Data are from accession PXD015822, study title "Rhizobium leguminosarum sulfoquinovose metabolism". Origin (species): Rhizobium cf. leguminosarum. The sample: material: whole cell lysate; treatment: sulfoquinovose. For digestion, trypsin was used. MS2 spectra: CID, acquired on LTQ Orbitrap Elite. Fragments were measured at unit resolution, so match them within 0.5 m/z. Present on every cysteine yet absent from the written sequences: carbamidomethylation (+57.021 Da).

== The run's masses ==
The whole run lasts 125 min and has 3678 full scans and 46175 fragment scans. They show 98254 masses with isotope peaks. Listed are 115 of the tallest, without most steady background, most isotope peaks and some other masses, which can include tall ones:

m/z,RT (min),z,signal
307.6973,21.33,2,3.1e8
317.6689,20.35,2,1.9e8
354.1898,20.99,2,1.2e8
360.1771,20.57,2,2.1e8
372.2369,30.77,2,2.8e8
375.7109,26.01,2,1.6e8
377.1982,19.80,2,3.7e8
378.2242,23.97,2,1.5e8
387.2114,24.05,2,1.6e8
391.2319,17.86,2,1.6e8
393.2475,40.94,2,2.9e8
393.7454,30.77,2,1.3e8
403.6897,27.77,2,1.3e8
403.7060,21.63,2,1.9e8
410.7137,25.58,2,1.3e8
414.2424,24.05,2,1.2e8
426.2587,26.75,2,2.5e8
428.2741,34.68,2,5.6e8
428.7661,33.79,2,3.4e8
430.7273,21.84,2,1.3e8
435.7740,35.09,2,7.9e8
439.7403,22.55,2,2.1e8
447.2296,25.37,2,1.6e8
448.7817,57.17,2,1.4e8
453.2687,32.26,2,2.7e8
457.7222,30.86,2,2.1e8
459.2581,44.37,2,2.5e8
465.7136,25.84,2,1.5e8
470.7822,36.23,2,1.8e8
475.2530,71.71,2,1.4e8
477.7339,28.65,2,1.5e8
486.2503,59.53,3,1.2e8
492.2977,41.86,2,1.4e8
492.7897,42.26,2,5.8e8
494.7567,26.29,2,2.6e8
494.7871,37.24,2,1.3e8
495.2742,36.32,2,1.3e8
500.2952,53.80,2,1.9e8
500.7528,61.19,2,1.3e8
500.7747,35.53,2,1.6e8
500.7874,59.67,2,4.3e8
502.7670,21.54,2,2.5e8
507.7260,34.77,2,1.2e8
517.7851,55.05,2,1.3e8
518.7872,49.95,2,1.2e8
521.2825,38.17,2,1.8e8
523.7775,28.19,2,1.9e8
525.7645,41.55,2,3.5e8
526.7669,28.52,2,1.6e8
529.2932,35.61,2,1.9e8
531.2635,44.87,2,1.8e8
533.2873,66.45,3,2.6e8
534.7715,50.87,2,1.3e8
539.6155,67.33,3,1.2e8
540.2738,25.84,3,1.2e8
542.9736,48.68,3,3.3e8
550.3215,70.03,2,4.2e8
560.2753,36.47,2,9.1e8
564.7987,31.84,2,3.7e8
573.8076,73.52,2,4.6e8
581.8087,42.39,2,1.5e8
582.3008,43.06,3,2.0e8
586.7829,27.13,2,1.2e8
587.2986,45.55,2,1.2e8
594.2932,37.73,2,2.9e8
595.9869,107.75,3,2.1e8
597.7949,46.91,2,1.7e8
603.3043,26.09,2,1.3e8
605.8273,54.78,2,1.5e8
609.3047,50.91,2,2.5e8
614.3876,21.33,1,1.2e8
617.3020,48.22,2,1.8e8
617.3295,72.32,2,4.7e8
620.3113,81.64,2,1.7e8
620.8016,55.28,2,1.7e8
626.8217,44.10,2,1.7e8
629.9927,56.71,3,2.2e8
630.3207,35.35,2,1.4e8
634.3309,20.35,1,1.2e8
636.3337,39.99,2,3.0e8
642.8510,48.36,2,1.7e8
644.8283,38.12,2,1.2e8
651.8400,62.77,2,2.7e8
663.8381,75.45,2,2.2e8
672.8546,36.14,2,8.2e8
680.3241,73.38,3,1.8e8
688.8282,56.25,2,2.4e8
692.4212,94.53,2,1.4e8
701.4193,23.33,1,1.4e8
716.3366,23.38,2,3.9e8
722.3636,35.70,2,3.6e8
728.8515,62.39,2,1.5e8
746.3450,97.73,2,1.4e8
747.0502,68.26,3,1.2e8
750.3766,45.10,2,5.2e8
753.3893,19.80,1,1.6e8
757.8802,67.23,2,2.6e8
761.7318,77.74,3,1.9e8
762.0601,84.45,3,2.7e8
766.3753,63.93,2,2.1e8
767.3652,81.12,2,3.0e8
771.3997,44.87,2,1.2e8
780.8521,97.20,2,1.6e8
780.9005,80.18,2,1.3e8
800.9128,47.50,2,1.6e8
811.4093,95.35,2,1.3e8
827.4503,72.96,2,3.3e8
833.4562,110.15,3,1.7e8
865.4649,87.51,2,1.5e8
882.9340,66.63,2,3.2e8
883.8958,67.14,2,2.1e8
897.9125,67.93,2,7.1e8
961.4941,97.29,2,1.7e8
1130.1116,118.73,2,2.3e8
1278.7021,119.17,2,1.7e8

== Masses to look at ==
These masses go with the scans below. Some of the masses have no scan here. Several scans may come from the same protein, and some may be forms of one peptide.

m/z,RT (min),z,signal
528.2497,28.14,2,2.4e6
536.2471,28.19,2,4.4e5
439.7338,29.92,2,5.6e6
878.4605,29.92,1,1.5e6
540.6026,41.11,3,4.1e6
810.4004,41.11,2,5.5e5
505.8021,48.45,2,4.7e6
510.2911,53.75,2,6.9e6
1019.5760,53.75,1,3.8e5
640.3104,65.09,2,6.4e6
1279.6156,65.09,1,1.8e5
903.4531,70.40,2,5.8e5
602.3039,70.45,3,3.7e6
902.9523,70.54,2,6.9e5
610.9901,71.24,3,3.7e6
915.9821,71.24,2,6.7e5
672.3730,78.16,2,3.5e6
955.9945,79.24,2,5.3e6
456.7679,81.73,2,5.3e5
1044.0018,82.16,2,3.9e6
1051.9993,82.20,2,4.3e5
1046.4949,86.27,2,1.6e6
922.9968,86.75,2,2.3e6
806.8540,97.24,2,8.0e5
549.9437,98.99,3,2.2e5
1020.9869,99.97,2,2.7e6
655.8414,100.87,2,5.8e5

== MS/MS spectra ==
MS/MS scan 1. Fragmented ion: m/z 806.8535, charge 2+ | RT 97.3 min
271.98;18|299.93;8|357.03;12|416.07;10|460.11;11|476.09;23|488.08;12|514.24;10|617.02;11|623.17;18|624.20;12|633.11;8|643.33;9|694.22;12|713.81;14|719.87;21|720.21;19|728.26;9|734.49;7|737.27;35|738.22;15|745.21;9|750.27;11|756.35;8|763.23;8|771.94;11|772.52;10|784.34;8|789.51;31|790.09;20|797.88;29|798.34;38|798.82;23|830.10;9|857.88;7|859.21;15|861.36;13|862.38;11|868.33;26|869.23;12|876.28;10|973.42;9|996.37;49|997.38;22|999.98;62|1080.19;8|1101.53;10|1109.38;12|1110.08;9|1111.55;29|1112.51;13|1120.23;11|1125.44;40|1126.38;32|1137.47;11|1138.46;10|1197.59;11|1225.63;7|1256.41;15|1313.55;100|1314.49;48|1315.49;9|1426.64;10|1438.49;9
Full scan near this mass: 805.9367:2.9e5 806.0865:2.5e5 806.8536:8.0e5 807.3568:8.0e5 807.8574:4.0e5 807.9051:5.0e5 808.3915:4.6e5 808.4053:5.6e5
Proposed peptide: WLGMEQMNFWDR [99%]
Source protein: M3 family oligoendopeptidase (HLI17_04230, A0A7Y2R1A7, Rhizobium laguerreae)
Ions assigned: 271.98 = y2-H2O or a2, 357.03 = b3, 460.11 = a4, 476.09 = y3, 488.08 = b4, 623.17 = y4, 713.81 = y11++, 720.21 = y5-NH3, 728.26 = b6-NH3, 737.27 = y5, 738.22 = y5 isotope, 745.21 = b6, 798.34 = parent-H2O++, 859.21 = b7-NH3, 868.33 = y6, 869.23 = y6 isotope, 876.28 = b7, 973.42 = b8-NH3, 996.37 = y7, 997.38 = y7 isotope, 1109.38 = a9, 1125.44 = y8, 1126.38 = y8 isotope, 1137.47 = b9, 1138.46 = b9 isotope, 1256.41 = y9, 1313.55 = y10, 1314.49 = y10 isotope, 1426.64 = y11, 1438.49 = b11

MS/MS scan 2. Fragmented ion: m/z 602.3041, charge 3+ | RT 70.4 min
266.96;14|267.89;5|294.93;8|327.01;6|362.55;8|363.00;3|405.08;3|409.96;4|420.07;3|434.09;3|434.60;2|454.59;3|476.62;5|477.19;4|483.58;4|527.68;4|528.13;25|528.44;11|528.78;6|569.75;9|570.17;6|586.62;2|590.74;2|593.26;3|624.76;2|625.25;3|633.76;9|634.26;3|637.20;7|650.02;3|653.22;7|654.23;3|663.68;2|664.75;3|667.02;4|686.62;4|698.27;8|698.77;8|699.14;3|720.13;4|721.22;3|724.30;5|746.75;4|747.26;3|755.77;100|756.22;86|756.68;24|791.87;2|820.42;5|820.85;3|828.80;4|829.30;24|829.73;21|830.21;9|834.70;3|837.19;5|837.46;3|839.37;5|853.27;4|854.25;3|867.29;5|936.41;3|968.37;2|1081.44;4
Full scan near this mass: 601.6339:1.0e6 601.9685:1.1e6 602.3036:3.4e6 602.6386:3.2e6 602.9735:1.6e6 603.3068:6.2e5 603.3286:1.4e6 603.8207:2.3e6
Proposed peptide: FFDEQWIDAPVRPGK [99%]
Source protein: M3 family oligoendopeptidase (HLI17_04230, A0A7Y2R1A7, Rhizobium laguerreae)
Ions assigned: 266.96 = a2, 294.93 = b2, 362.55 = y7++, 409.96 = b3, 420.07 = y8++, 476.62 = y9++, 569.75 = y10++, 633.76 = y11++, 653.22 = y6, 654.23 = y6 isotope, 667.02 = b5, 698.27 = y12++, 724.30 = y7, 755.77 = y13++, 829.30 = y14++, 839.37 = y8, 853.27 = b6, 1081.44 = b8

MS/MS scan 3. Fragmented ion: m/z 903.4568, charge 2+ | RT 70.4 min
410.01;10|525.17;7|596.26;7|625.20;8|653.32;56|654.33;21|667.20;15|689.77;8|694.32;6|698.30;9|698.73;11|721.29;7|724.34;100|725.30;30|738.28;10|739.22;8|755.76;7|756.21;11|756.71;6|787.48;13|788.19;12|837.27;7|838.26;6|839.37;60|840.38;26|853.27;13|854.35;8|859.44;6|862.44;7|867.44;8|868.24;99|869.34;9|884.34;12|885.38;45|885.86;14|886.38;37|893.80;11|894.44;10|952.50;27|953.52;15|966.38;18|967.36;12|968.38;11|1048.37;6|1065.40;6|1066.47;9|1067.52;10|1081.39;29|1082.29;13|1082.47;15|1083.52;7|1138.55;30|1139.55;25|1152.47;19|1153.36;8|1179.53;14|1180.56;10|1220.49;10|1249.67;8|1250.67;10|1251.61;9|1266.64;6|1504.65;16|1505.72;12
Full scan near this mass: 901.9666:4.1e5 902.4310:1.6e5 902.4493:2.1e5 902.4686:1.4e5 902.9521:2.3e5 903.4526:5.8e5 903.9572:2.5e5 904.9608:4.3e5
Proposed peptide: FFDEQWIDAPVRPGK as its M+1 isotope [99%]
Source protein: M3 family oligoendopeptidase (HLI17_04230, A0A7Y2R1A7, Rhizobium laguerreae)
Ions assigned: 410.01 = b3, 653.32 = y6, 654.33 = y6 isotope, 667.20 = b5, 698.30 = y12++, 724.34 = y7, 725.30 = y7 isotope, 755.76 = y13++, 839.37 = y8, 840.38 = y8 isotope, 853.27 = b6, 854.35 = b6 isotope, 893.80 = parent-H2O++, 952.50 = y9, 953.52 = y9 isotope, 966.38 = b7, 967.36 = b7 isotope, 1081.39 = b8, 1082.29 = b8 isotope, 1138.55 = y10, 1139.55 = y10 isotope, 1152.47 = b9, 1153.36 = b9 isotope, 1266.64 = y11, 1504.65 = b12, 1505.72 = b12 isotope

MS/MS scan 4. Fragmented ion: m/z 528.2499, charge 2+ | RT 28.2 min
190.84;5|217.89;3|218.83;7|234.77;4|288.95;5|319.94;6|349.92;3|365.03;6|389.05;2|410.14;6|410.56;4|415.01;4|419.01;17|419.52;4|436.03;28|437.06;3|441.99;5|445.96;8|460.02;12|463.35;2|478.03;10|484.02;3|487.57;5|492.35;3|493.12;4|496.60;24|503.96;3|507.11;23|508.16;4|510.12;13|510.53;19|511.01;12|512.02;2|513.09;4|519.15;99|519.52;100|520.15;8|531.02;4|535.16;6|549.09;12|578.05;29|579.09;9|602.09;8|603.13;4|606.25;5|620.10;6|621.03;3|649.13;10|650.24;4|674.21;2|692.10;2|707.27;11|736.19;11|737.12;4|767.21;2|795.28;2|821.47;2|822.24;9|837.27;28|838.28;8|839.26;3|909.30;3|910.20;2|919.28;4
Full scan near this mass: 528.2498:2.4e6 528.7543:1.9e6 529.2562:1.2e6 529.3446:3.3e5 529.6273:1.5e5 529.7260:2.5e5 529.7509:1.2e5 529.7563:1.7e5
Proposed peptide: SMTSAAAFNR [99%]
Source protein: M3 family oligoendopeptidase (HLI17_04230, A0A7Y2R1A7, Rhizobium laguerreae)
Ions assigned: 190.84 = a2, 218.83 = b2, 288.95 = y2, 319.94 = b3, 389.05 = b4-H2O, 419.01 = y3-NH3 or y8++, 436.03 = y3, 437.06 = y3 isotope, 460.02 = b5-H2O, 478.03 = b5, 507.11 = y4, 508.16 = y4 isotope, 519.52 = parent-H2O++, 531.02 = b6-H2O, 549.09 = b6, 578.05 = y5, 579.09 = y5 isotope, 602.09 = b7-H2O, 603.13 = b7-H2O isotope, 620.10 = b7, 621.03 = b7 isotope, 649.13 = y6, 650.24 = y6 isotope, 736.19 = y7, 737.12 = y7 isotope, 767.21 = b8, 837.27 = y8, 838.28 = y8 isotope

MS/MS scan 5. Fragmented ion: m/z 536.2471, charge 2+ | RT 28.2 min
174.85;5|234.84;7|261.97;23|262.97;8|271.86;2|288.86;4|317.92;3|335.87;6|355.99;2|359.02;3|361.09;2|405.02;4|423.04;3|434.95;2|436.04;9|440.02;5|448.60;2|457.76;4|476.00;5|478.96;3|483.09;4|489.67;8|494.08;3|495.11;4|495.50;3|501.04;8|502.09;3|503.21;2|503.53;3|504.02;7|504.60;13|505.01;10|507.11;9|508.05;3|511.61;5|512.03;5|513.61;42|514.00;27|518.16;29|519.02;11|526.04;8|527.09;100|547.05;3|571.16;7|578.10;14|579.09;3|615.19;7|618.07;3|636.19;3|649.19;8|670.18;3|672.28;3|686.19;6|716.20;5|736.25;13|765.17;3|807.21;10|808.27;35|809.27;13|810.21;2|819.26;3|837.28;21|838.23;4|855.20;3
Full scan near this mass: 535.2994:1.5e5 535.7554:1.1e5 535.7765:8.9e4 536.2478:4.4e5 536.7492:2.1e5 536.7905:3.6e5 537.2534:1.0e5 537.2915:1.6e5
Relative to scan 4, the neutral mass is about 15.99 Da heavier. Shared peaks include scan 4's y3, y4, y5, y6, y7 and y8. Shifted by that mass: scan 4's b2 to 234.84, b5 to 494.08, b7 to 636.19.
Proposed peptide: SM[Oxidation]TSAAAFNR [99%]
Source protein: M3 family oligoendopeptidase (HLI17_04230, A0A7Y2R1A7, Rhizobium laguerreae)
Ions assigned: 234.84 = b2, 317.92 = b3-H2O, 405.02 = b4-H2O, 423.04 = b4, 436.04 = y3, 476.00 = b5-H2O, 494.08 = b5, 507.11 = y4, 508.05 = y4 isotope, 527.09 = parent-H2O++, 547.05 = b6-H2O, 578.10 = y5, 579.09 = y5 isotope, 618.07 = b7-H2O, 636.19 = b7, 649.19 = y6, 736.25 = y7, 765.17 = b8-H2O, 819.26 = y8-H2O, 837.28 = y8, 838.23 = y8 isotope

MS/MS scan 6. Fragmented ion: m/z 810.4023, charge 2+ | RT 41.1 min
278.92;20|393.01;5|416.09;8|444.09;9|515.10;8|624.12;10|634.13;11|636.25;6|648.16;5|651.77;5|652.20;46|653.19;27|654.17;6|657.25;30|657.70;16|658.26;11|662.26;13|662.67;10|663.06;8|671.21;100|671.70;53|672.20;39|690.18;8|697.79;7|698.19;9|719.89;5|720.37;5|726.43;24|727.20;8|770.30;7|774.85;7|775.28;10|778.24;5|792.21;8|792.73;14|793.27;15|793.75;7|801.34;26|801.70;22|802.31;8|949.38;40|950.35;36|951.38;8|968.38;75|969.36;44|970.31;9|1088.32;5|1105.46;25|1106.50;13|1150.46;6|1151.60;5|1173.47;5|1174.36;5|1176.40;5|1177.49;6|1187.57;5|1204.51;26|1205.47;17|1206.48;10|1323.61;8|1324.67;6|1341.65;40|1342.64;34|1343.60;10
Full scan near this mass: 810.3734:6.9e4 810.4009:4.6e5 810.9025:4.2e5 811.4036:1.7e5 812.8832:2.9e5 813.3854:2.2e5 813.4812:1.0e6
Proposed peptide: APGAFAHPTVPSAHPY [99%]
Source protein: M3 family oligoendopeptidase (HLI17_04230, A0A7Y2R1A7, Rhizobium laguerreae)
Ions assigned: 278.92 = y2 or b4-H2O, 416.09 = y3, 444.09 = b5, 515.10 = b6, 634.13 = b7-H2O, 652.20 = b7, 662.26 = y12++ or b14-H2O++, 671.21 = y6, 671.70 = b14++, 697.79 = y13++, 719.89 = b15++, 726.43 = y14++, 770.30 = y7, 775.28 = y15++, 801.34 = parent-H2O++, 949.38 = b10, 968.38 = y9, 969.36 = y9 isotope, 1105.46 = y10, 1106.50 = y10 isotope, 1176.40 = y11, 1204.51 = b13, 1205.47 = b13 isotope, 1341.65 = b14, 1342.64 = b14 isotope

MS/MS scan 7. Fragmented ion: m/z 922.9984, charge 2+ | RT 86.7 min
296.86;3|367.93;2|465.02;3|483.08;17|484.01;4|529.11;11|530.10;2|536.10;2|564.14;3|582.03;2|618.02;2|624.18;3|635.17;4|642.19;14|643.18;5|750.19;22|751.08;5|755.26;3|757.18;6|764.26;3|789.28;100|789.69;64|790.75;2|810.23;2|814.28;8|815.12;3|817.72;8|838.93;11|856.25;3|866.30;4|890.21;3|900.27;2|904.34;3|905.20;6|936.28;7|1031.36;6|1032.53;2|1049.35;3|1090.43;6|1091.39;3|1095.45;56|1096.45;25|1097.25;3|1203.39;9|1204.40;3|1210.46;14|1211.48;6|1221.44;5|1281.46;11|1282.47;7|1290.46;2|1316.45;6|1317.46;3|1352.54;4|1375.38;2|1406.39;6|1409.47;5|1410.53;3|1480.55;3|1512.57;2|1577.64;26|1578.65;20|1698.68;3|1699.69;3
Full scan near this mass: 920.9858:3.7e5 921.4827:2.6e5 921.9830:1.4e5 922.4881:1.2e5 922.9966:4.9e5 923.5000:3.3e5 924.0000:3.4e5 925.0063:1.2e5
Proposed peptide: PAVPAGAADPALGDLPVWK [99%]
Source protein: M3 family oligoendopeptidase (HLI17_04230, A0A7Y2R1A7, Rhizobium laguerreae)
Ions assigned: 465.02 = a6, 529.11 = y4, 530.10 = y4 isotope, 536.10 = a7, 564.14 = b7, 624.18 = y5-H2O, 635.17 = b8, 642.19 = y5, 643.18 = y5 isotope, 750.19 = b9, 751.08 = b9 isotope, 757.18 = y6, 789.28 = y16++, 814.28 = y7, 815.12 = y7 isotope, 838.93 = y17++, 900.27 = b11-H2O, 1031.36 = b12, 1032.53 = b12 isotope, 1095.45 = y10, 1096.45 = y10 isotope, 1203.39 = b14, 1204.40 = b14 isotope, 1210.46 = y11, 1211.48 = y11 isotope, 1281.46 = y12, 1282.47 = y12 isotope, 1316.45 = b15, 1317.46 = b15 isotope, 1352.54 = y13, 1409.47 = y14, 1410.53 = y14 isotope, 1480.55 = y15, 1512.57 = b17, 1577.64 = y16, 1578.65 = y16 isotope, 1698.68 = b18, 1699.69 = b18 isotope

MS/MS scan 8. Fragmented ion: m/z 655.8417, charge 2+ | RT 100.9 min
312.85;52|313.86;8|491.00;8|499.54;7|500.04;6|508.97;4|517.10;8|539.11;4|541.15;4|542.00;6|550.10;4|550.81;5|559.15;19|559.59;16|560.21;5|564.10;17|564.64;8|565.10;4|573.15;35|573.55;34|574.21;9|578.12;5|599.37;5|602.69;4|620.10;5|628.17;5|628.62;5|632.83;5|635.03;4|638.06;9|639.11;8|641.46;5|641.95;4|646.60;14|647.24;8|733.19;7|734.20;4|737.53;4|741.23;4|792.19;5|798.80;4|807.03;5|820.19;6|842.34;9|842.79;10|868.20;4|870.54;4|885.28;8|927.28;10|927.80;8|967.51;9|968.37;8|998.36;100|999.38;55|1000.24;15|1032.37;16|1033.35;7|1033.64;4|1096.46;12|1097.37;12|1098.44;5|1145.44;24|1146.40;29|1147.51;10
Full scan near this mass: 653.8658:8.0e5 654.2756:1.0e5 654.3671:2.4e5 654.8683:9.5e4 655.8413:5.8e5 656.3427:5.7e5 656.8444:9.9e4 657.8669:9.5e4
Proposed peptide: ITEFSGHLLFF [99%]
Source protein: M3 family oligoendopeptidase (HLI17_04230, A0A7Y2R1A7, Rhizobium laguerreae)
Ions assigned: 312.85 = y2, 539.11 = y4, 550.10 = a5, 573.15 = b10++, 578.12 = b5, 635.03 = b6, 646.60 = parent-H2O++, 733.19 = y6, 734.20 = y6 isotope, 885.28 = b8, 967.51 = y8, 998.36 = b9, 999.38 = b9 isotope, 1096.46 = y9, 1145.44 = b10

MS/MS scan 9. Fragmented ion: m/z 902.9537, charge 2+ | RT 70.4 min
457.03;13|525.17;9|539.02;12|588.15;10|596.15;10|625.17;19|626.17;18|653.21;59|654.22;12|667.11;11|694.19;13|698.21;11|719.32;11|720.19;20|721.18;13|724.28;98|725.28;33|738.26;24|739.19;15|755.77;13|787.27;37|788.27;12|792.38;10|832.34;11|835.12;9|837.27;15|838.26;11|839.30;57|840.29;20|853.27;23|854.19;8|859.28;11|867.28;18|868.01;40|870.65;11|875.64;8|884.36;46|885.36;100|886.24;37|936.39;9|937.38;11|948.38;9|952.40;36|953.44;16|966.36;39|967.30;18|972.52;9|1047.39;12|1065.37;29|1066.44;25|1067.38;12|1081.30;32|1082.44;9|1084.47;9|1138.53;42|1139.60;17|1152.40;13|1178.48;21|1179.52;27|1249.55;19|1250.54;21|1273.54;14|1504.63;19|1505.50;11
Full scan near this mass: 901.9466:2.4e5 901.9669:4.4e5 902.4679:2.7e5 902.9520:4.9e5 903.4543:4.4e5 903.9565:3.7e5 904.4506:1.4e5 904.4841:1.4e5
Same neutral mass as scan 2, in a different charge state and at about the same time. The peaks in common include that scan's b5, b6, b8, y6, y7, y8, y12++ and y13++.
Proposed peptide: FFDEQWIDAPVRPGK [99%]
Source protein: M3 family oligoendopeptidase (HLI17_04230, A0A7Y2R1A7, Rhizobium laguerreae)
Ions assigned: 457.03 = y4, 539.02 = b4, 653.21 = y6, 654.22 = y6 isotope, 667.11 = b5, 698.21 = y12++, 724.28 = y7, 725.28 = y7 isotope, 755.77 = y13++, 839.30 = y8, 840.29 = y8 isotope, 853.27 = b6, 854.19 = b6 isotope, 948.38 = b7-H2O, 952.40 = y9, 953.44 = y9 isotope, 966.36 = b7, 967.30 = b7 isotope, 1081.30 = b8, 1082.44 = b8 isotope, 1138.53 = y10, 1139.60 = y10 isotope, 1152.40 = b9, 1249.55 = y11-NH3 or b10, 1504.63 = b12, 1505.50 = b12 isotope

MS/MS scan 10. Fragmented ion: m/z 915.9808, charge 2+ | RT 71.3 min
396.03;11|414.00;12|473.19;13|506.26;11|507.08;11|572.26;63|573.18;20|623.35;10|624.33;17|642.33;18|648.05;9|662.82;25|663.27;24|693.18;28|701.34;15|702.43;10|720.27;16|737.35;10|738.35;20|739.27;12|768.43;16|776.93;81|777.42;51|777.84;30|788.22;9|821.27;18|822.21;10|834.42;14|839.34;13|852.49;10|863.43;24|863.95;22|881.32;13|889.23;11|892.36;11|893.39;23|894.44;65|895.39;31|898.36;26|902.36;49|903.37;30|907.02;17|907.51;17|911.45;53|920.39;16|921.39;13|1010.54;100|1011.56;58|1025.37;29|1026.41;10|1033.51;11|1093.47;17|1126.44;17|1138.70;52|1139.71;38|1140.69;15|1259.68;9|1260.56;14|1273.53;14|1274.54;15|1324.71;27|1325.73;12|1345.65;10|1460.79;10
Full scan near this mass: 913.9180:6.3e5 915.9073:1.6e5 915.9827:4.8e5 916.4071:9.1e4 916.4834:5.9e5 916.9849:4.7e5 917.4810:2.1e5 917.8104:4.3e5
Proposed peptide: YDIDGEKVPLEVALNR [99%]
Source protein: M3 family oligoendopeptidase (HLI17_04230, A0A7Y2R1A7, Rhizobium laguerreae)
Ions assigned: 473.19 = y4, 572.26 = y5, 573.18 = y5 isotope, 662.82 = y12++, 693.18 = b6, 701.34 = y6, 776.93 = y14++, 821.27 = b7, 822.21 = b7 isotope, 834.42 = y15++, 892.36 = a8, 894.44 = y8-NH3, 895.39 = y8-NH3 isotope, 902.36 = b8-H2O, 907.02 = parent-H2O++, 911.45 = y8, 920.39 = b8, 1010.54 = y9, 1011.56 = y9 isotope, 1138.70 = y10, 1139.71 = y10 isotope, 1259.68 = b11, 1324.71 = y12, 1325.73 = y12 isotope

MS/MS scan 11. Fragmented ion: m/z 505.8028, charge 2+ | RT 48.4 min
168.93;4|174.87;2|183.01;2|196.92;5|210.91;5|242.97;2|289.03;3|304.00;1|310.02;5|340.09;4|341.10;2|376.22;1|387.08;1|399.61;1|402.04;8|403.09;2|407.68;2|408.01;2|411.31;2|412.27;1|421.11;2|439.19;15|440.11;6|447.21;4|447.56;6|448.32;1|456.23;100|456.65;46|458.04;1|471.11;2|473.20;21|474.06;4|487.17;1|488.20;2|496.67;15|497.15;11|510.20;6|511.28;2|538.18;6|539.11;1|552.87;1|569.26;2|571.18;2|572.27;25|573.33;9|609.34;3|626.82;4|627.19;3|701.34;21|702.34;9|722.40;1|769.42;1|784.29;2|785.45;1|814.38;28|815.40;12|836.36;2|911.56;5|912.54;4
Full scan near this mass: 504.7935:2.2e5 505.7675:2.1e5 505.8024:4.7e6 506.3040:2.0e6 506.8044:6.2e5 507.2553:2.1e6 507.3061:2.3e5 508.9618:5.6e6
Compared with scan 10, the neutral mass is about 820.36 Da lighter. Shared peaks include that scan's y4, y5, y6 and y8. Shifted by that mass: that scan's b11 to 439.19 (b4 here).
Proposed peptide: VPLEVALNR [99%]
Source protein: M3 family oligoendopeptidase (HLI17_04230, A0A7Y2R1A7, Rhizobium laguerreae)
Ions assigned: 196.92 = b2, 289.03 = y2, 310.02 = b3, 402.04 = y3, 403.09 = y3 isotope, 407.68 = y7++, 421.11 = b4-H2O, 439.19 = b4, 440.11 = b4 isotope, 456.23 = y8++, 473.20 = y4, 474.06 = y4 isotope, 496.67 = parent-H2O++, 510.20 = a5, 538.18 = b5, 539.11 = b5 isotope, 572.27 = y5, 573.33 = y5 isotope, 609.34 = b6, 701.34 = y6, 702.34 = y6 isotope, 722.40 = b7, 814.38 = y7, 815.40 = y7 isotope, 836.36 = b8, 911.56 = y8, 912.54 = y8 isotope

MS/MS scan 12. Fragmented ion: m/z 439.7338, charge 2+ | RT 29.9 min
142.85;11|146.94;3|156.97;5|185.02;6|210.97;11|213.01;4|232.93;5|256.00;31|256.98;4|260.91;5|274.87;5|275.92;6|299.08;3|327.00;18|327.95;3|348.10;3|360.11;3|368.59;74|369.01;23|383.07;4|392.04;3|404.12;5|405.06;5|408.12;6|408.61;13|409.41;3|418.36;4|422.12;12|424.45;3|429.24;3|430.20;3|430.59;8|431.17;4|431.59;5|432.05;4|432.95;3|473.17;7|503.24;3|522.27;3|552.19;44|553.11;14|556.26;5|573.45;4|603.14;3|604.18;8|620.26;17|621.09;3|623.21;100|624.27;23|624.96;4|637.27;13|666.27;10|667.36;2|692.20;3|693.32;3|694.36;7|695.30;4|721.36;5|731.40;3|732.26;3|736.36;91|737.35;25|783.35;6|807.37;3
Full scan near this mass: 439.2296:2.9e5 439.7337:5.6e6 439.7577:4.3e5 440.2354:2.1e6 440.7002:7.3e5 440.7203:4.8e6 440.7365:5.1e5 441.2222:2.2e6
Proposed peptide: AAIAFEEK [99%]
Source protein: M3 family oligoendopeptidase (HLI17_04230, A0A7Y2R1A7, Rhizobium laguerreae)
Ions assigned: 142.85 = b2, 146.94 = y1, 256.00 = b3, 275.92 = y2, 327.00 = b4, 368.59 = y6++, 430.59 = parent-H2O++, 552.19 = y4, 553.11 = y4 isotope, 603.14 = b6, 623.21 = y5, 624.27 = y5 isotope, 732.26 = b7, 736.36 = y6, 737.35 = y6 isotope, 807.37 = y7

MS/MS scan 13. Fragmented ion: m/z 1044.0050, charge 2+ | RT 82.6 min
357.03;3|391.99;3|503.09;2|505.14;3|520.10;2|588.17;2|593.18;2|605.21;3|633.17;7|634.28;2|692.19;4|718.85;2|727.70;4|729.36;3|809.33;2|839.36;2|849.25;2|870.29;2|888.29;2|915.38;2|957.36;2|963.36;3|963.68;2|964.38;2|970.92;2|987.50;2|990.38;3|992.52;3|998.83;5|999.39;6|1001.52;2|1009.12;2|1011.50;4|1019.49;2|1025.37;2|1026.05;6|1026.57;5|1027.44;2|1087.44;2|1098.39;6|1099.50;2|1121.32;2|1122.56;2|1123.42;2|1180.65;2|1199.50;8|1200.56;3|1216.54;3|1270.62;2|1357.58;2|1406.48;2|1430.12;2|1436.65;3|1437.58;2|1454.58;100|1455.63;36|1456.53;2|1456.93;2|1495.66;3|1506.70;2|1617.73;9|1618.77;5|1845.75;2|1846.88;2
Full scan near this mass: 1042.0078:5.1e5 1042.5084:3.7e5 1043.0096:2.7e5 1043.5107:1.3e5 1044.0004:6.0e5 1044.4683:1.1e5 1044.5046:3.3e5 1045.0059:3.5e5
Proposed peptide: LQDLYPSATSTAFVADMEK [99%]
Source protein: M3 family oligoendopeptidase (HLI17_04230, A0A7Y2R1A7, Rhizobium laguerreae)
Ions assigned: 357.03 = b3, 505.14 = y4-NH3, 593.18 = y5, 605.21 = a5, 633.17 = b5, 634.28 = b5 isotope, 692.19 = y6, 727.70 = y14++, 870.29 = b8-H2O, 1011.50 = y9, 1098.39 = y10, 1099.50 = y10 isotope, 1199.50 = y11, 1200.56 = y11 isotope, 1270.62 = y12, 1436.65 = y14-H2O, 1454.58 = y14, 1455.63 = y14 isotope, 1617.73 = y15, 1618.77 = y15 isotope

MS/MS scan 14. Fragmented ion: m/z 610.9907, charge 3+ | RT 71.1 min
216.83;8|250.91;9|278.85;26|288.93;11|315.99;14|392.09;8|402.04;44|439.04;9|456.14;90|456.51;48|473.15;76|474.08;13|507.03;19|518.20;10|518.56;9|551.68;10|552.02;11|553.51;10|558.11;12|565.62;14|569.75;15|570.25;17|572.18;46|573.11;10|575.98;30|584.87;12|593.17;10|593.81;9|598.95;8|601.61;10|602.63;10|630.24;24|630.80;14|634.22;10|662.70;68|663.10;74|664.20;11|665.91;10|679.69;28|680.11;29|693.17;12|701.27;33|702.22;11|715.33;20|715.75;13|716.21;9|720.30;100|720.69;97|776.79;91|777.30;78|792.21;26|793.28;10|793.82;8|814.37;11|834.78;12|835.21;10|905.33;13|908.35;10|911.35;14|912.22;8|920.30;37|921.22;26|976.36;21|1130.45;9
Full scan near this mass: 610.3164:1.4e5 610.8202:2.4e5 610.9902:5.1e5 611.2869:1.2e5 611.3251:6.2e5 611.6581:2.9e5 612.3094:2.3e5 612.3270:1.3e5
The same neutral mass as scan 10, in a different charge state and at about the same time. Shared peaks include scan 10's b8, y4, y5, y6, y8, y12++, y14++ and y15++.
Proposed peptide: YDIDGEKVPLEVALNR [99%]
Source protein: M3 family oligoendopeptidase (HLI17_04230, A0A7Y2R1A7, Rhizobium laguerreae)
Ions assigned: 250.91 = a2, 278.85 = b2, 288.93 = y2, 392.09 = b3, 402.04 = y3, 456.14 = y8++, 473.15 = y4, 474.08 = y4 isotope, 507.03 = b4, 565.62 = b10++, 569.75 = y10++, 572.18 = y5, 573.11 = y5 isotope, 630.24 = b11++, 634.22 = y11++, 663.10 = y12++, 679.69 = b12++, 693.17 = b6, 701.27 = y6, 702.22 = y6 isotope, 715.33 = b13++, 720.30 = y13++, 776.79 = y14++, 814.37 = y7, 834.78 = y15++, 911.35 = y8, 912.22 = y8 isotope, 920.30 = b8, 921.22 = b8 isotope, 1130.45 = b10

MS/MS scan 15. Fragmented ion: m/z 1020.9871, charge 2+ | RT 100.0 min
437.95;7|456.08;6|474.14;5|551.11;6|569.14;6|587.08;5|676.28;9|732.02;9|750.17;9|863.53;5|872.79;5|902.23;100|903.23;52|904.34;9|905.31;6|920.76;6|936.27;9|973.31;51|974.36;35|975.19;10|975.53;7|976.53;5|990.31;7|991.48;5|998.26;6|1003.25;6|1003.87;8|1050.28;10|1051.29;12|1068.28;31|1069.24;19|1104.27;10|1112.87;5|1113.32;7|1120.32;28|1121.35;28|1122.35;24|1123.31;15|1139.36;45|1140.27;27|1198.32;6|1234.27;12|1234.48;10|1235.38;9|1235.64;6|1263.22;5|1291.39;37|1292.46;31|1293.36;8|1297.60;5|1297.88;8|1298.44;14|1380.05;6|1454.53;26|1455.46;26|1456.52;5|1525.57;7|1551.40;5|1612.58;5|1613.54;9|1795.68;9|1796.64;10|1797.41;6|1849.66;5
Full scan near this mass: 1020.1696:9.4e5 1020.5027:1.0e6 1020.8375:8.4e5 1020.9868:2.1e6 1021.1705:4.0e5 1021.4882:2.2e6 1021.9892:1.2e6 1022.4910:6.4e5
Proposed peptide: DTVLSAYGNFAPEMADIAR [99%]
Source protein: M3 family oligoendopeptidase (HLI17_04230, A0A7Y2R1A7, Rhizobium laguerreae)
Ions assigned: 456.08 = y4-H2O, 474.14 = y4, 569.14 = b6-H2O, 587.08 = b6, 676.28 = y6, 750.17 = b7, 863.53 = y16++, 902.23 = y8, 903.23 = y8 isotope, 973.31 = y9, 974.36 = y9 isotope, 1050.28 = b10-H2O, 1051.29 = b10-NH3, 1068.28 = b10, 1069.24 = b10 isotope, 1120.32 = y10, 1121.35 = b11-H2O, 1139.36 = b11, 1140.27 = b11 isotope, 1234.27 = y11, 1291.39 = y12, 1292.46 = y12 isotope, 1454.53 = y13, 1455.46 = y13 isotope, 1525.57 = y14, 1612.58 = y15, 1795.68 = b17, 1796.64 = b17 isotope, 1849.66 = b18-NH3

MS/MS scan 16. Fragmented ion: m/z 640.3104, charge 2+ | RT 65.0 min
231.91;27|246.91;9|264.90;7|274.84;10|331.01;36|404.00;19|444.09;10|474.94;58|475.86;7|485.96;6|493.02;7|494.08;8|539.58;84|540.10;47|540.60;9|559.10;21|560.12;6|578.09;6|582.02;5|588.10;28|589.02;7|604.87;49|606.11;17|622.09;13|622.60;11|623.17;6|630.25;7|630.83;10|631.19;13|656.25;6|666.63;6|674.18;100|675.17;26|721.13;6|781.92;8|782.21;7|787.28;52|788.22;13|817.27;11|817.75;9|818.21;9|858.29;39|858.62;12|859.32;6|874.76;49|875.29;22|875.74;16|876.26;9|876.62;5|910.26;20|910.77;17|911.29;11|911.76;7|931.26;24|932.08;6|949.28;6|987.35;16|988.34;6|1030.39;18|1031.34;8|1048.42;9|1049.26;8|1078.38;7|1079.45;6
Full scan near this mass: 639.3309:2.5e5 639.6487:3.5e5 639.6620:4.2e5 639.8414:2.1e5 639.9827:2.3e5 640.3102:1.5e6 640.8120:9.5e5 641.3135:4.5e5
Proposed peptide: EYEALDDVIGR [95%]
Source protein: M3 family oligoendopeptidase (HLI17_04230, A0A7Y2R1A7, Rhizobium laguerreae)
Ions assigned: 231.91 = y2, 264.90 = a2, 404.00 = b3-H2O, 444.09 = y4, 474.94 = b4-H2O, 475.86 = b4-H2O isotope, 493.02 = b4, 494.08 = y9++, 559.10 = y5, 560.12 = y5 isotope, 578.09 = a5, 588.10 = b5-H2O, 589.02 = b5-H2O isotope, 631.19 = parent-H2O++, 656.25 = y6-H2O, 674.18 = y6, 675.17 = y6 isotope, 721.13 = b6, 787.28 = y7, 788.22 = y7 isotope, 858.29 = y8, 987.35 = y9, 988.34 = y9 isotope, 1030.39 = b9-H2O, 1031.34 = b9-H2O isotope, 1048.42 = b9, 1049.26 = b9 isotope

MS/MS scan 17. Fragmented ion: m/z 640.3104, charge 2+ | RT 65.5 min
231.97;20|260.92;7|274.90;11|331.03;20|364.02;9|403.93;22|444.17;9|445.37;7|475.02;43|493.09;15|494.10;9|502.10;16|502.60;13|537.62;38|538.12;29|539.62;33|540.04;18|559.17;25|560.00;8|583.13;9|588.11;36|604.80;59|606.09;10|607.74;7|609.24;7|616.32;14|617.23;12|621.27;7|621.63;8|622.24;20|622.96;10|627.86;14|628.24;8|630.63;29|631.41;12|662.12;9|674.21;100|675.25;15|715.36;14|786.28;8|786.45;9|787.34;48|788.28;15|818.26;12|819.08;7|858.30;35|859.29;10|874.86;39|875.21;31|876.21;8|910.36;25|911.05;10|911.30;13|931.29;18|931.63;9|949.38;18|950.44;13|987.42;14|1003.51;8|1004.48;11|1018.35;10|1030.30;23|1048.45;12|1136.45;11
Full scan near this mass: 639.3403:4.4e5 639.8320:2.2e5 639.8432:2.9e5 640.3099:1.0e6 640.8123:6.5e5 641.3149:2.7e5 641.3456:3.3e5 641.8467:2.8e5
The same precursor as scan 16. The peaks in common include that scan's b9, y2, y4, y5, y6, y7, y8 and y9.
Proposed peptide: EYEALDDVIGR [98%]
Source protein: M3 family oligoendopeptidase (HLI17_04230, A0A7Y2R1A7, Rhizobium laguerreae)
Ions assigned: 231.97 = y2, 274.90 = b2-H2O, 403.93 = b3-H2O, 444.17 = y4, 475.02 = b4-H2O, 493.09 = b4, 559.17 = y5, 560.00 = y5 isotope, 588.11 = b5-H2O, 606.09 = b5, 674.21 = y6, 675.25 = y6 isotope, 787.34 = y7, 788.28 = y7 isotope, 818.26 = b7-H2O, 819.08 = b7-H2O isotope, 858.30 = y8, 859.29 = y8 isotope, 987.42 = y9, 1030.30 = b9-H2O, 1048.45 = b9

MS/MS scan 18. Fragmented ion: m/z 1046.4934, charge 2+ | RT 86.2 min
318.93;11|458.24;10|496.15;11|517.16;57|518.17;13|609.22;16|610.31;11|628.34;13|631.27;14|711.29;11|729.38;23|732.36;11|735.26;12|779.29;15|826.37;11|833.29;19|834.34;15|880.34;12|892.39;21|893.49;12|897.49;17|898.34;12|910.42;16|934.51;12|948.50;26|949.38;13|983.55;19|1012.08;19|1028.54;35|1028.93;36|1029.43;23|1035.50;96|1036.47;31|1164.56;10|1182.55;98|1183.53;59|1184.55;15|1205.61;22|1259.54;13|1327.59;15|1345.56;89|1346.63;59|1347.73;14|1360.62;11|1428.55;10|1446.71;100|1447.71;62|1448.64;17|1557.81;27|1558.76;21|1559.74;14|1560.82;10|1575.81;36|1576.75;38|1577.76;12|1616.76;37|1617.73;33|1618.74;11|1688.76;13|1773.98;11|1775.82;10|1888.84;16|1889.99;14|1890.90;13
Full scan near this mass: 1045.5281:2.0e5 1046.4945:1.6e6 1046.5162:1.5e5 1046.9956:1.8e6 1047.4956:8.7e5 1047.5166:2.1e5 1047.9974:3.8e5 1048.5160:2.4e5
Proposed peptide: LGSFAGLTYFSDTTNPTN[Deamidated]GK [98%]
Source protein: M3 family oligoendopeptidase (HLI17_04230, A0A7Y2R1A7, Rhizobium laguerreae)
Ions assigned: 458.24 = b5-H2O, 517.16 = y5, 518.17 = y5 isotope, 628.34 = b7-H2O, 631.27 = y6, 729.38 = b8-H2O, 732.36 = y7, 833.29 = y8, 892.39 = b9-H2O, 893.49 = b9-H2O isotope, 910.42 = b9, 948.50 = y9, 949.38 = y9 isotope, 1035.50 = y10, 1036.47 = y10 isotope, 1164.56 = y11-H2O, 1182.55 = y11, 1183.53 = y11 isotope, 1259.54 = b12, 1327.59 = y12-H2O, 1345.56 = y12, 1346.63 = y12 isotope, 1360.62 = b13, 1428.55 = y13-H2O, 1446.71 = y13, 1447.71 = y13 isotope, 1557.81 = b15-H2O, 1559.74 = y14, 1560.82 = y14 isotope, 1575.81 = b15, 1576.75 = b15 isotope, 1616.76 = y15, 1617.73 = y15 isotope, 1773.98 = b17, 1888.84 = b18, 1889.99 = b18 isotope

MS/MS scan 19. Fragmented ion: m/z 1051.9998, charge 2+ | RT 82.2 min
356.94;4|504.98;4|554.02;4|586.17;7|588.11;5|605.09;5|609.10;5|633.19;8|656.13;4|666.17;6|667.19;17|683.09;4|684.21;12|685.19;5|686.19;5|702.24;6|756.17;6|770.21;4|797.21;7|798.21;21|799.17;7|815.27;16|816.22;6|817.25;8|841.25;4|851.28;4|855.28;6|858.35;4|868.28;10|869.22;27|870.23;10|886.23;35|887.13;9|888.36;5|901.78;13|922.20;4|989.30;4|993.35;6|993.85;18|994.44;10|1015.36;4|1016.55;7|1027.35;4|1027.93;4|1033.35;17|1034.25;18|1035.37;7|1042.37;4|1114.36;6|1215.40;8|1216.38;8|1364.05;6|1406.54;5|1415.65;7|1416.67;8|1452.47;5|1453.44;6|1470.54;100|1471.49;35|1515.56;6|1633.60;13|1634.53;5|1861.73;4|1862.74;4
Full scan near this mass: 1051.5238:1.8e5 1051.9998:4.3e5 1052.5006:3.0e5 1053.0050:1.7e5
Compared with scan 13, the neutral mass is about 15.99 Da heavier. Recurring here: that scan's b3 and b5. Moved by the same mass: that scan's y5 to 609.10, y9 to 1027.35, y10 to 1114.36, y11 to 1215.40, y14 to 1470.54.
Proposed peptide: LQDLYPSATSTAFVADM[Oxidation]EK [99%]
Source protein: M3 family oligoendopeptidase (HLI17_04230, A0A7Y2R1A7, Rhizobium laguerreae)
Ions assigned: 356.94 = b3, 609.10 = y5, 633.19 = b5, 702.24 = a6, 817.25 = b7, 855.28 = y7, 888.36 = b8, 989.30 = b9, 1027.35 = y9, 1114.36 = y10, 1215.40 = y11, 1216.38 = y11 isotope, 1452.47 = y14-H2O, 1453.44 = y14-NH3, 1470.54 = y14, 1471.49 = y14 isotope, 1633.60 = y15, 1634.53 = y15 isotope, 1861.73 = y17, 1862.74 = y17 isotope

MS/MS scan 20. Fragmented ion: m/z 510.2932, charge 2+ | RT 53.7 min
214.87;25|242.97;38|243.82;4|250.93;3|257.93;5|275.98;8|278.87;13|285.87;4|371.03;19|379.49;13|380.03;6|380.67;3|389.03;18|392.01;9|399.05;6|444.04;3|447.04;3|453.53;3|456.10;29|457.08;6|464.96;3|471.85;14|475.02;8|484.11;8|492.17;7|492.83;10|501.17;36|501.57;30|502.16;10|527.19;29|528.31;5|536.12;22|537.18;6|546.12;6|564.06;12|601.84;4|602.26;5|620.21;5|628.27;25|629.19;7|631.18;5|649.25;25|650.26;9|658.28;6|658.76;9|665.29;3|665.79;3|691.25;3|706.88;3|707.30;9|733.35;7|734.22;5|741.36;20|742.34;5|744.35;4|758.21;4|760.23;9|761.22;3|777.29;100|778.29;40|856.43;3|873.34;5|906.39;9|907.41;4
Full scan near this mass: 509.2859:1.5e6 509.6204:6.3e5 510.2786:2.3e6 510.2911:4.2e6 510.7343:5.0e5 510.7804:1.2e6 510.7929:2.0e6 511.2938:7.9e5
Proposed peptide: LEQLFLEK [99%]
Source protein: M3 family oligoendopeptidase (HLI17_04230, A0A7Y2R1A7, Rhizobium laguerreae)
Ions assigned: 214.87 = a2, 242.97 = b2, 257.93 = y2-H2O, 275.98 = y2, 371.03 = b3, 389.03 = y3, 456.10 = a4, 484.11 = b4, 501.17 = parent-H2O++, 536.12 = y4, 537.18 = y4 isotope, 631.18 = b5, 649.25 = y5, 650.26 = y5 isotope, 744.35 = b6, 760.23 = y6-NH3, 761.22 = y6-NH3 isotope, 777.29 = y6, 778.29 = y6 isotope, 873.34 = b7, 906.39 = y7, 907.41 = y7 isotope

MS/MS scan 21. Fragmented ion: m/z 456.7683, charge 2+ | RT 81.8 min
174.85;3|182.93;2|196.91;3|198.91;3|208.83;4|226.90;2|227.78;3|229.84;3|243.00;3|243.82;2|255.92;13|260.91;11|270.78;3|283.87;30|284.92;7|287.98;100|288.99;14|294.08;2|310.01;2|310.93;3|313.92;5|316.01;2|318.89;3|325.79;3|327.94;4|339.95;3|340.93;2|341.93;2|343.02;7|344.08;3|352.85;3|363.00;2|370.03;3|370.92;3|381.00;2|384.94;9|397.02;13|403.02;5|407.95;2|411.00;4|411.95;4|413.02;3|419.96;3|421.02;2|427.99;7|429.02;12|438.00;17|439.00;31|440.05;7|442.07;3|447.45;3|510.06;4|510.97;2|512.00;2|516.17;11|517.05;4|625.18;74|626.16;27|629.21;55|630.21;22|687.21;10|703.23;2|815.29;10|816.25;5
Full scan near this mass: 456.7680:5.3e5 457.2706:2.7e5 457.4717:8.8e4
Proposed peptide: PWLLDLR [50%] or PWLIDLR [50%]
Source protein: M3 family oligoendopeptidase (HLI17_04230, A0A7Y2R1A7, Rhizobium laguerreae)
Ions assigned (first sequence): 174.85 = y1, 255.92 = a2, 283.87 = b2, 287.98 = y2, 397.02 = b3, 403.02 = y3, 510.06 = b4, 516.17 = y4, 517.05 = y4 isotope, 625.18 = b5, 626.16 = b5 isotope, 629.21 = y5, 630.21 = y5 isotope, 815.29 = y6, 816.25 = y6 isotope

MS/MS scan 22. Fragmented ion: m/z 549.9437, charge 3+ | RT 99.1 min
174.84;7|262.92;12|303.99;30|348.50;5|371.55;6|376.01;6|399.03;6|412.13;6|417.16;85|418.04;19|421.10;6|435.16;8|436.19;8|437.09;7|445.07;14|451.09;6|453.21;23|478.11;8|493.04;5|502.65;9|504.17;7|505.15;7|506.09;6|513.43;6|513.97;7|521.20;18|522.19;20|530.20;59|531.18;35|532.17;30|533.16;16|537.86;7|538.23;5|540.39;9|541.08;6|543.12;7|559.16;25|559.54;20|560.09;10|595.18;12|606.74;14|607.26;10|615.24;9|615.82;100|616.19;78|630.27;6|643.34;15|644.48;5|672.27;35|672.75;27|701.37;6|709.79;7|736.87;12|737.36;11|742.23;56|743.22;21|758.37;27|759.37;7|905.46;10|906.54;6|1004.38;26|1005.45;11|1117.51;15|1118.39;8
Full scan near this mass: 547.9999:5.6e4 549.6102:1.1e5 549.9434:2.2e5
Proposed peptide: HVDADGFFDLLIER as its M+1 isotope [90%]
Ions assigned: 303.99 = y2, 371.55 = b7++, 417.16 = y3, 418.04 = y3 isotope, 445.07 = b8++, 453.21 = y7++, 502.65 = b9++, 530.20 = y4, 538.23 = b5, 559.16 = b10++, 595.18 = b6, 606.74 = b11-H2O++, 615.82 = b11++, 643.34 = y5, 644.48 = y5 isotope, 672.27 = b12++, 736.87 = b13++, 742.23 = b7, 743.22 = b7 isotope, 758.37 = y6, 759.37 = y6 isotope, 905.46 = y7, 906.54 = y7 isotope, 1004.38 = b9, 1005.45 = b9 isotope, 1117.51 = b10, 1118.39 = b10 isotope

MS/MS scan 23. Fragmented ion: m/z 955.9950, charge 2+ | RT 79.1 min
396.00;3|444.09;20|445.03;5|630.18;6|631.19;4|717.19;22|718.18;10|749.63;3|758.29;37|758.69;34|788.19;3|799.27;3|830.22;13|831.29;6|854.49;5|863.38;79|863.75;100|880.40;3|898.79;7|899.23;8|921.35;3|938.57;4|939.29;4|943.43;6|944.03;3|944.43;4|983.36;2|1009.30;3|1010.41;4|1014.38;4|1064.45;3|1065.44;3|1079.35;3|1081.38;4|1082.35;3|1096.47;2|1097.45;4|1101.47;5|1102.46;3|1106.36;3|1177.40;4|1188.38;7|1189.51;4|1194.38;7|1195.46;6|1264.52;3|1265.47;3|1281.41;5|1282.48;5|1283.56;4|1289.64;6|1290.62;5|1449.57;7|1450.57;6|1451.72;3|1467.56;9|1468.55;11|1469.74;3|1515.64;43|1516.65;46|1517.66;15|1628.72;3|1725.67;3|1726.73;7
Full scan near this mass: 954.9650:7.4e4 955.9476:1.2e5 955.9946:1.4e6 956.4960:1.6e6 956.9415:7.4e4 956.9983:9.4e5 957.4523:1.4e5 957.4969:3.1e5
Proposed peptide: NAPLPETSSAIISWPEAK [99%]
Source protein: M3 family oligoendopeptidase (HLI17_04230, A0A7Y2R1A7, Rhizobium laguerreae)
Ions assigned: 396.00 = b4, 444.09 = y4, 445.03 = y4 isotope, 630.18 = y5, 717.19 = y6, 718.18 = y6 isotope, 758.29 = y14++, 830.22 = y7, 831.29 = y7 isotope, 863.75 = y16++, 880.40 = b9-NH3, 898.79 = y17++, 943.43 = y8, 1014.38 = y9, 1064.45 = b11-NH3, 1081.38 = b11, 1082.35 = b11 isotope, 1101.47 = y10, 1102.46 = y10 isotope, 1177.40 = b12-NH3, 1188.38 = y11, 1189.51 = y11 isotope, 1194.38 = b12, 1195.46 = b12 isotope, 1264.52 = b13-NH3, 1265.47 = b13-NH3 isotope, 1281.41 = b13, 1289.64 = y12, 1290.62 = y12 isotope, 1449.57 = b14-H2O, 1467.56 = b14, 1515.64 = y14, 1516.65 = y14 isotope, 1628.72 = y15, 1725.67 = y16

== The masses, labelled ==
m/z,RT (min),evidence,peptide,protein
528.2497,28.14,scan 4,SMTSAAAFNR,M3 family oligoendopeptidase (A0A7Y2R1A7)
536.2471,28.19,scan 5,SM[Oxidation]TSAAAFNR,M3 family oligoendopeptidase (A0A7Y2R1A7)
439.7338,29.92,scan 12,AAIAFEEK,M3 family oligoendopeptidase (A0A7Y2R1A7)
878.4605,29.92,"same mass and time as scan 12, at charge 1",AAIAFEEK,M3 family oligoendopeptidase (A0A7Y2R1A7)
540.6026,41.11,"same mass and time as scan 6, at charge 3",APGAFAHPTVPSAHPY,M3 family oligoendopeptidase (A0A7Y2R1A7)
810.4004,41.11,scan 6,APGAFAHPTVPSAHPY,M3 family oligoendopeptidase (A0A7Y2R1A7)
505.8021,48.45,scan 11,VPLEVALNR,M3 family oligoendopeptidase (A0A7Y2R1A7)
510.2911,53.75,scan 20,LEQLFLEK,M3 family oligoendopeptidase (A0A7Y2R1A7)
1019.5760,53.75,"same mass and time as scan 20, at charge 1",LEQLFLEK,M3 family oligoendopeptidase (A0A7Y2R1A7)
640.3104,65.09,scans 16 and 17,EYEALDDVIGR,M3 family oligoendopeptidase (A0A7Y2R1A7)
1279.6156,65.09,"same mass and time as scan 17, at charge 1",EYEALDDVIGR,M3 family oligoendopeptidase (A0A7Y2R1A7)
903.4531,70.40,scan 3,FFDEQWIDAPVRPGK as its M+1 isotope,M3 family oligoendopeptidase (A0A7Y2R1A7)
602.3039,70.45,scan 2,FFDEQWIDAPVRPGK,M3 family oligoendopeptidase (A0A7Y2R1A7)
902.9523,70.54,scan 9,FFDEQWIDAPVRPGK,M3 family oligoendopeptidase (A0A7Y2R1A7)
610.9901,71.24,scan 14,YDIDGEKVPLEVALNR,M3 family oligoendopeptidase (A0A7Y2R1A7)
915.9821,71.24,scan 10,YDIDGEKVPLEVALNR,M3 family oligoendopeptidase (A0A7Y2R1A7)
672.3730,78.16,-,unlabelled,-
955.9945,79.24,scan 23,NAPLPETSSAIISWPEAK,M3 family oligoendopeptidase (A0A7Y2R1A7)
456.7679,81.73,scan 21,PWLLDLR (I or L uncertain),M3 family oligoendopeptidase (A0A7Y2R1A7)
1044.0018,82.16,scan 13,LQDLYPSATSTAFVADMEK,M3 family oligoendopeptidase (A0A7Y2R1A7)
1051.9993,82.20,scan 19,LQDLYPSATSTAFVADM[Oxidation]EK,M3 family oligoendopeptidase (A0A7Y2R1A7)
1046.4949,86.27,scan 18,LGSFAGLTYFSDTTNPTN[Deamidated]GK,M3 family oligoendopeptidase (A0A7Y2R1A7)
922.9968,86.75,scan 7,PAVPAGAADPALGDLPVWK,M3 family oligoendopeptidase (A0A7Y2R1A7)
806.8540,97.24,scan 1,WLGMEQMNFWDR,M3 family oligoendopeptidase (A0A7Y2R1A7)
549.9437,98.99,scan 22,HVDADGFFDLLIER as its M+1 isotope,-
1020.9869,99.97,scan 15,DTVLSAYGNFAPEMADIAR,M3 family oligoendopeptidase (A0A7Y2R1A7)
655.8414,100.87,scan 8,ITEFSGHLLFF,M3 family oligoendopeptidase (A0A7Y2R1A7)

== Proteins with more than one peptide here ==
- Scans 1, 2, 3, 4, 5, 6, 7, 8, 9, 10, 11, 12, 13, 14, 15, 16, 17, 18, 19, 20, 21 and 23: 16 peptides of M3 family oligoendopeptidase (HLI17_04230, A0A7Y2R1A7, Rhizobium laguerreae). These scans cover residues 14-51, 55-62, 85-115, 124-134, 161-167, 178-195, 206-221, 311-359 and 361-391 of its 617 residues.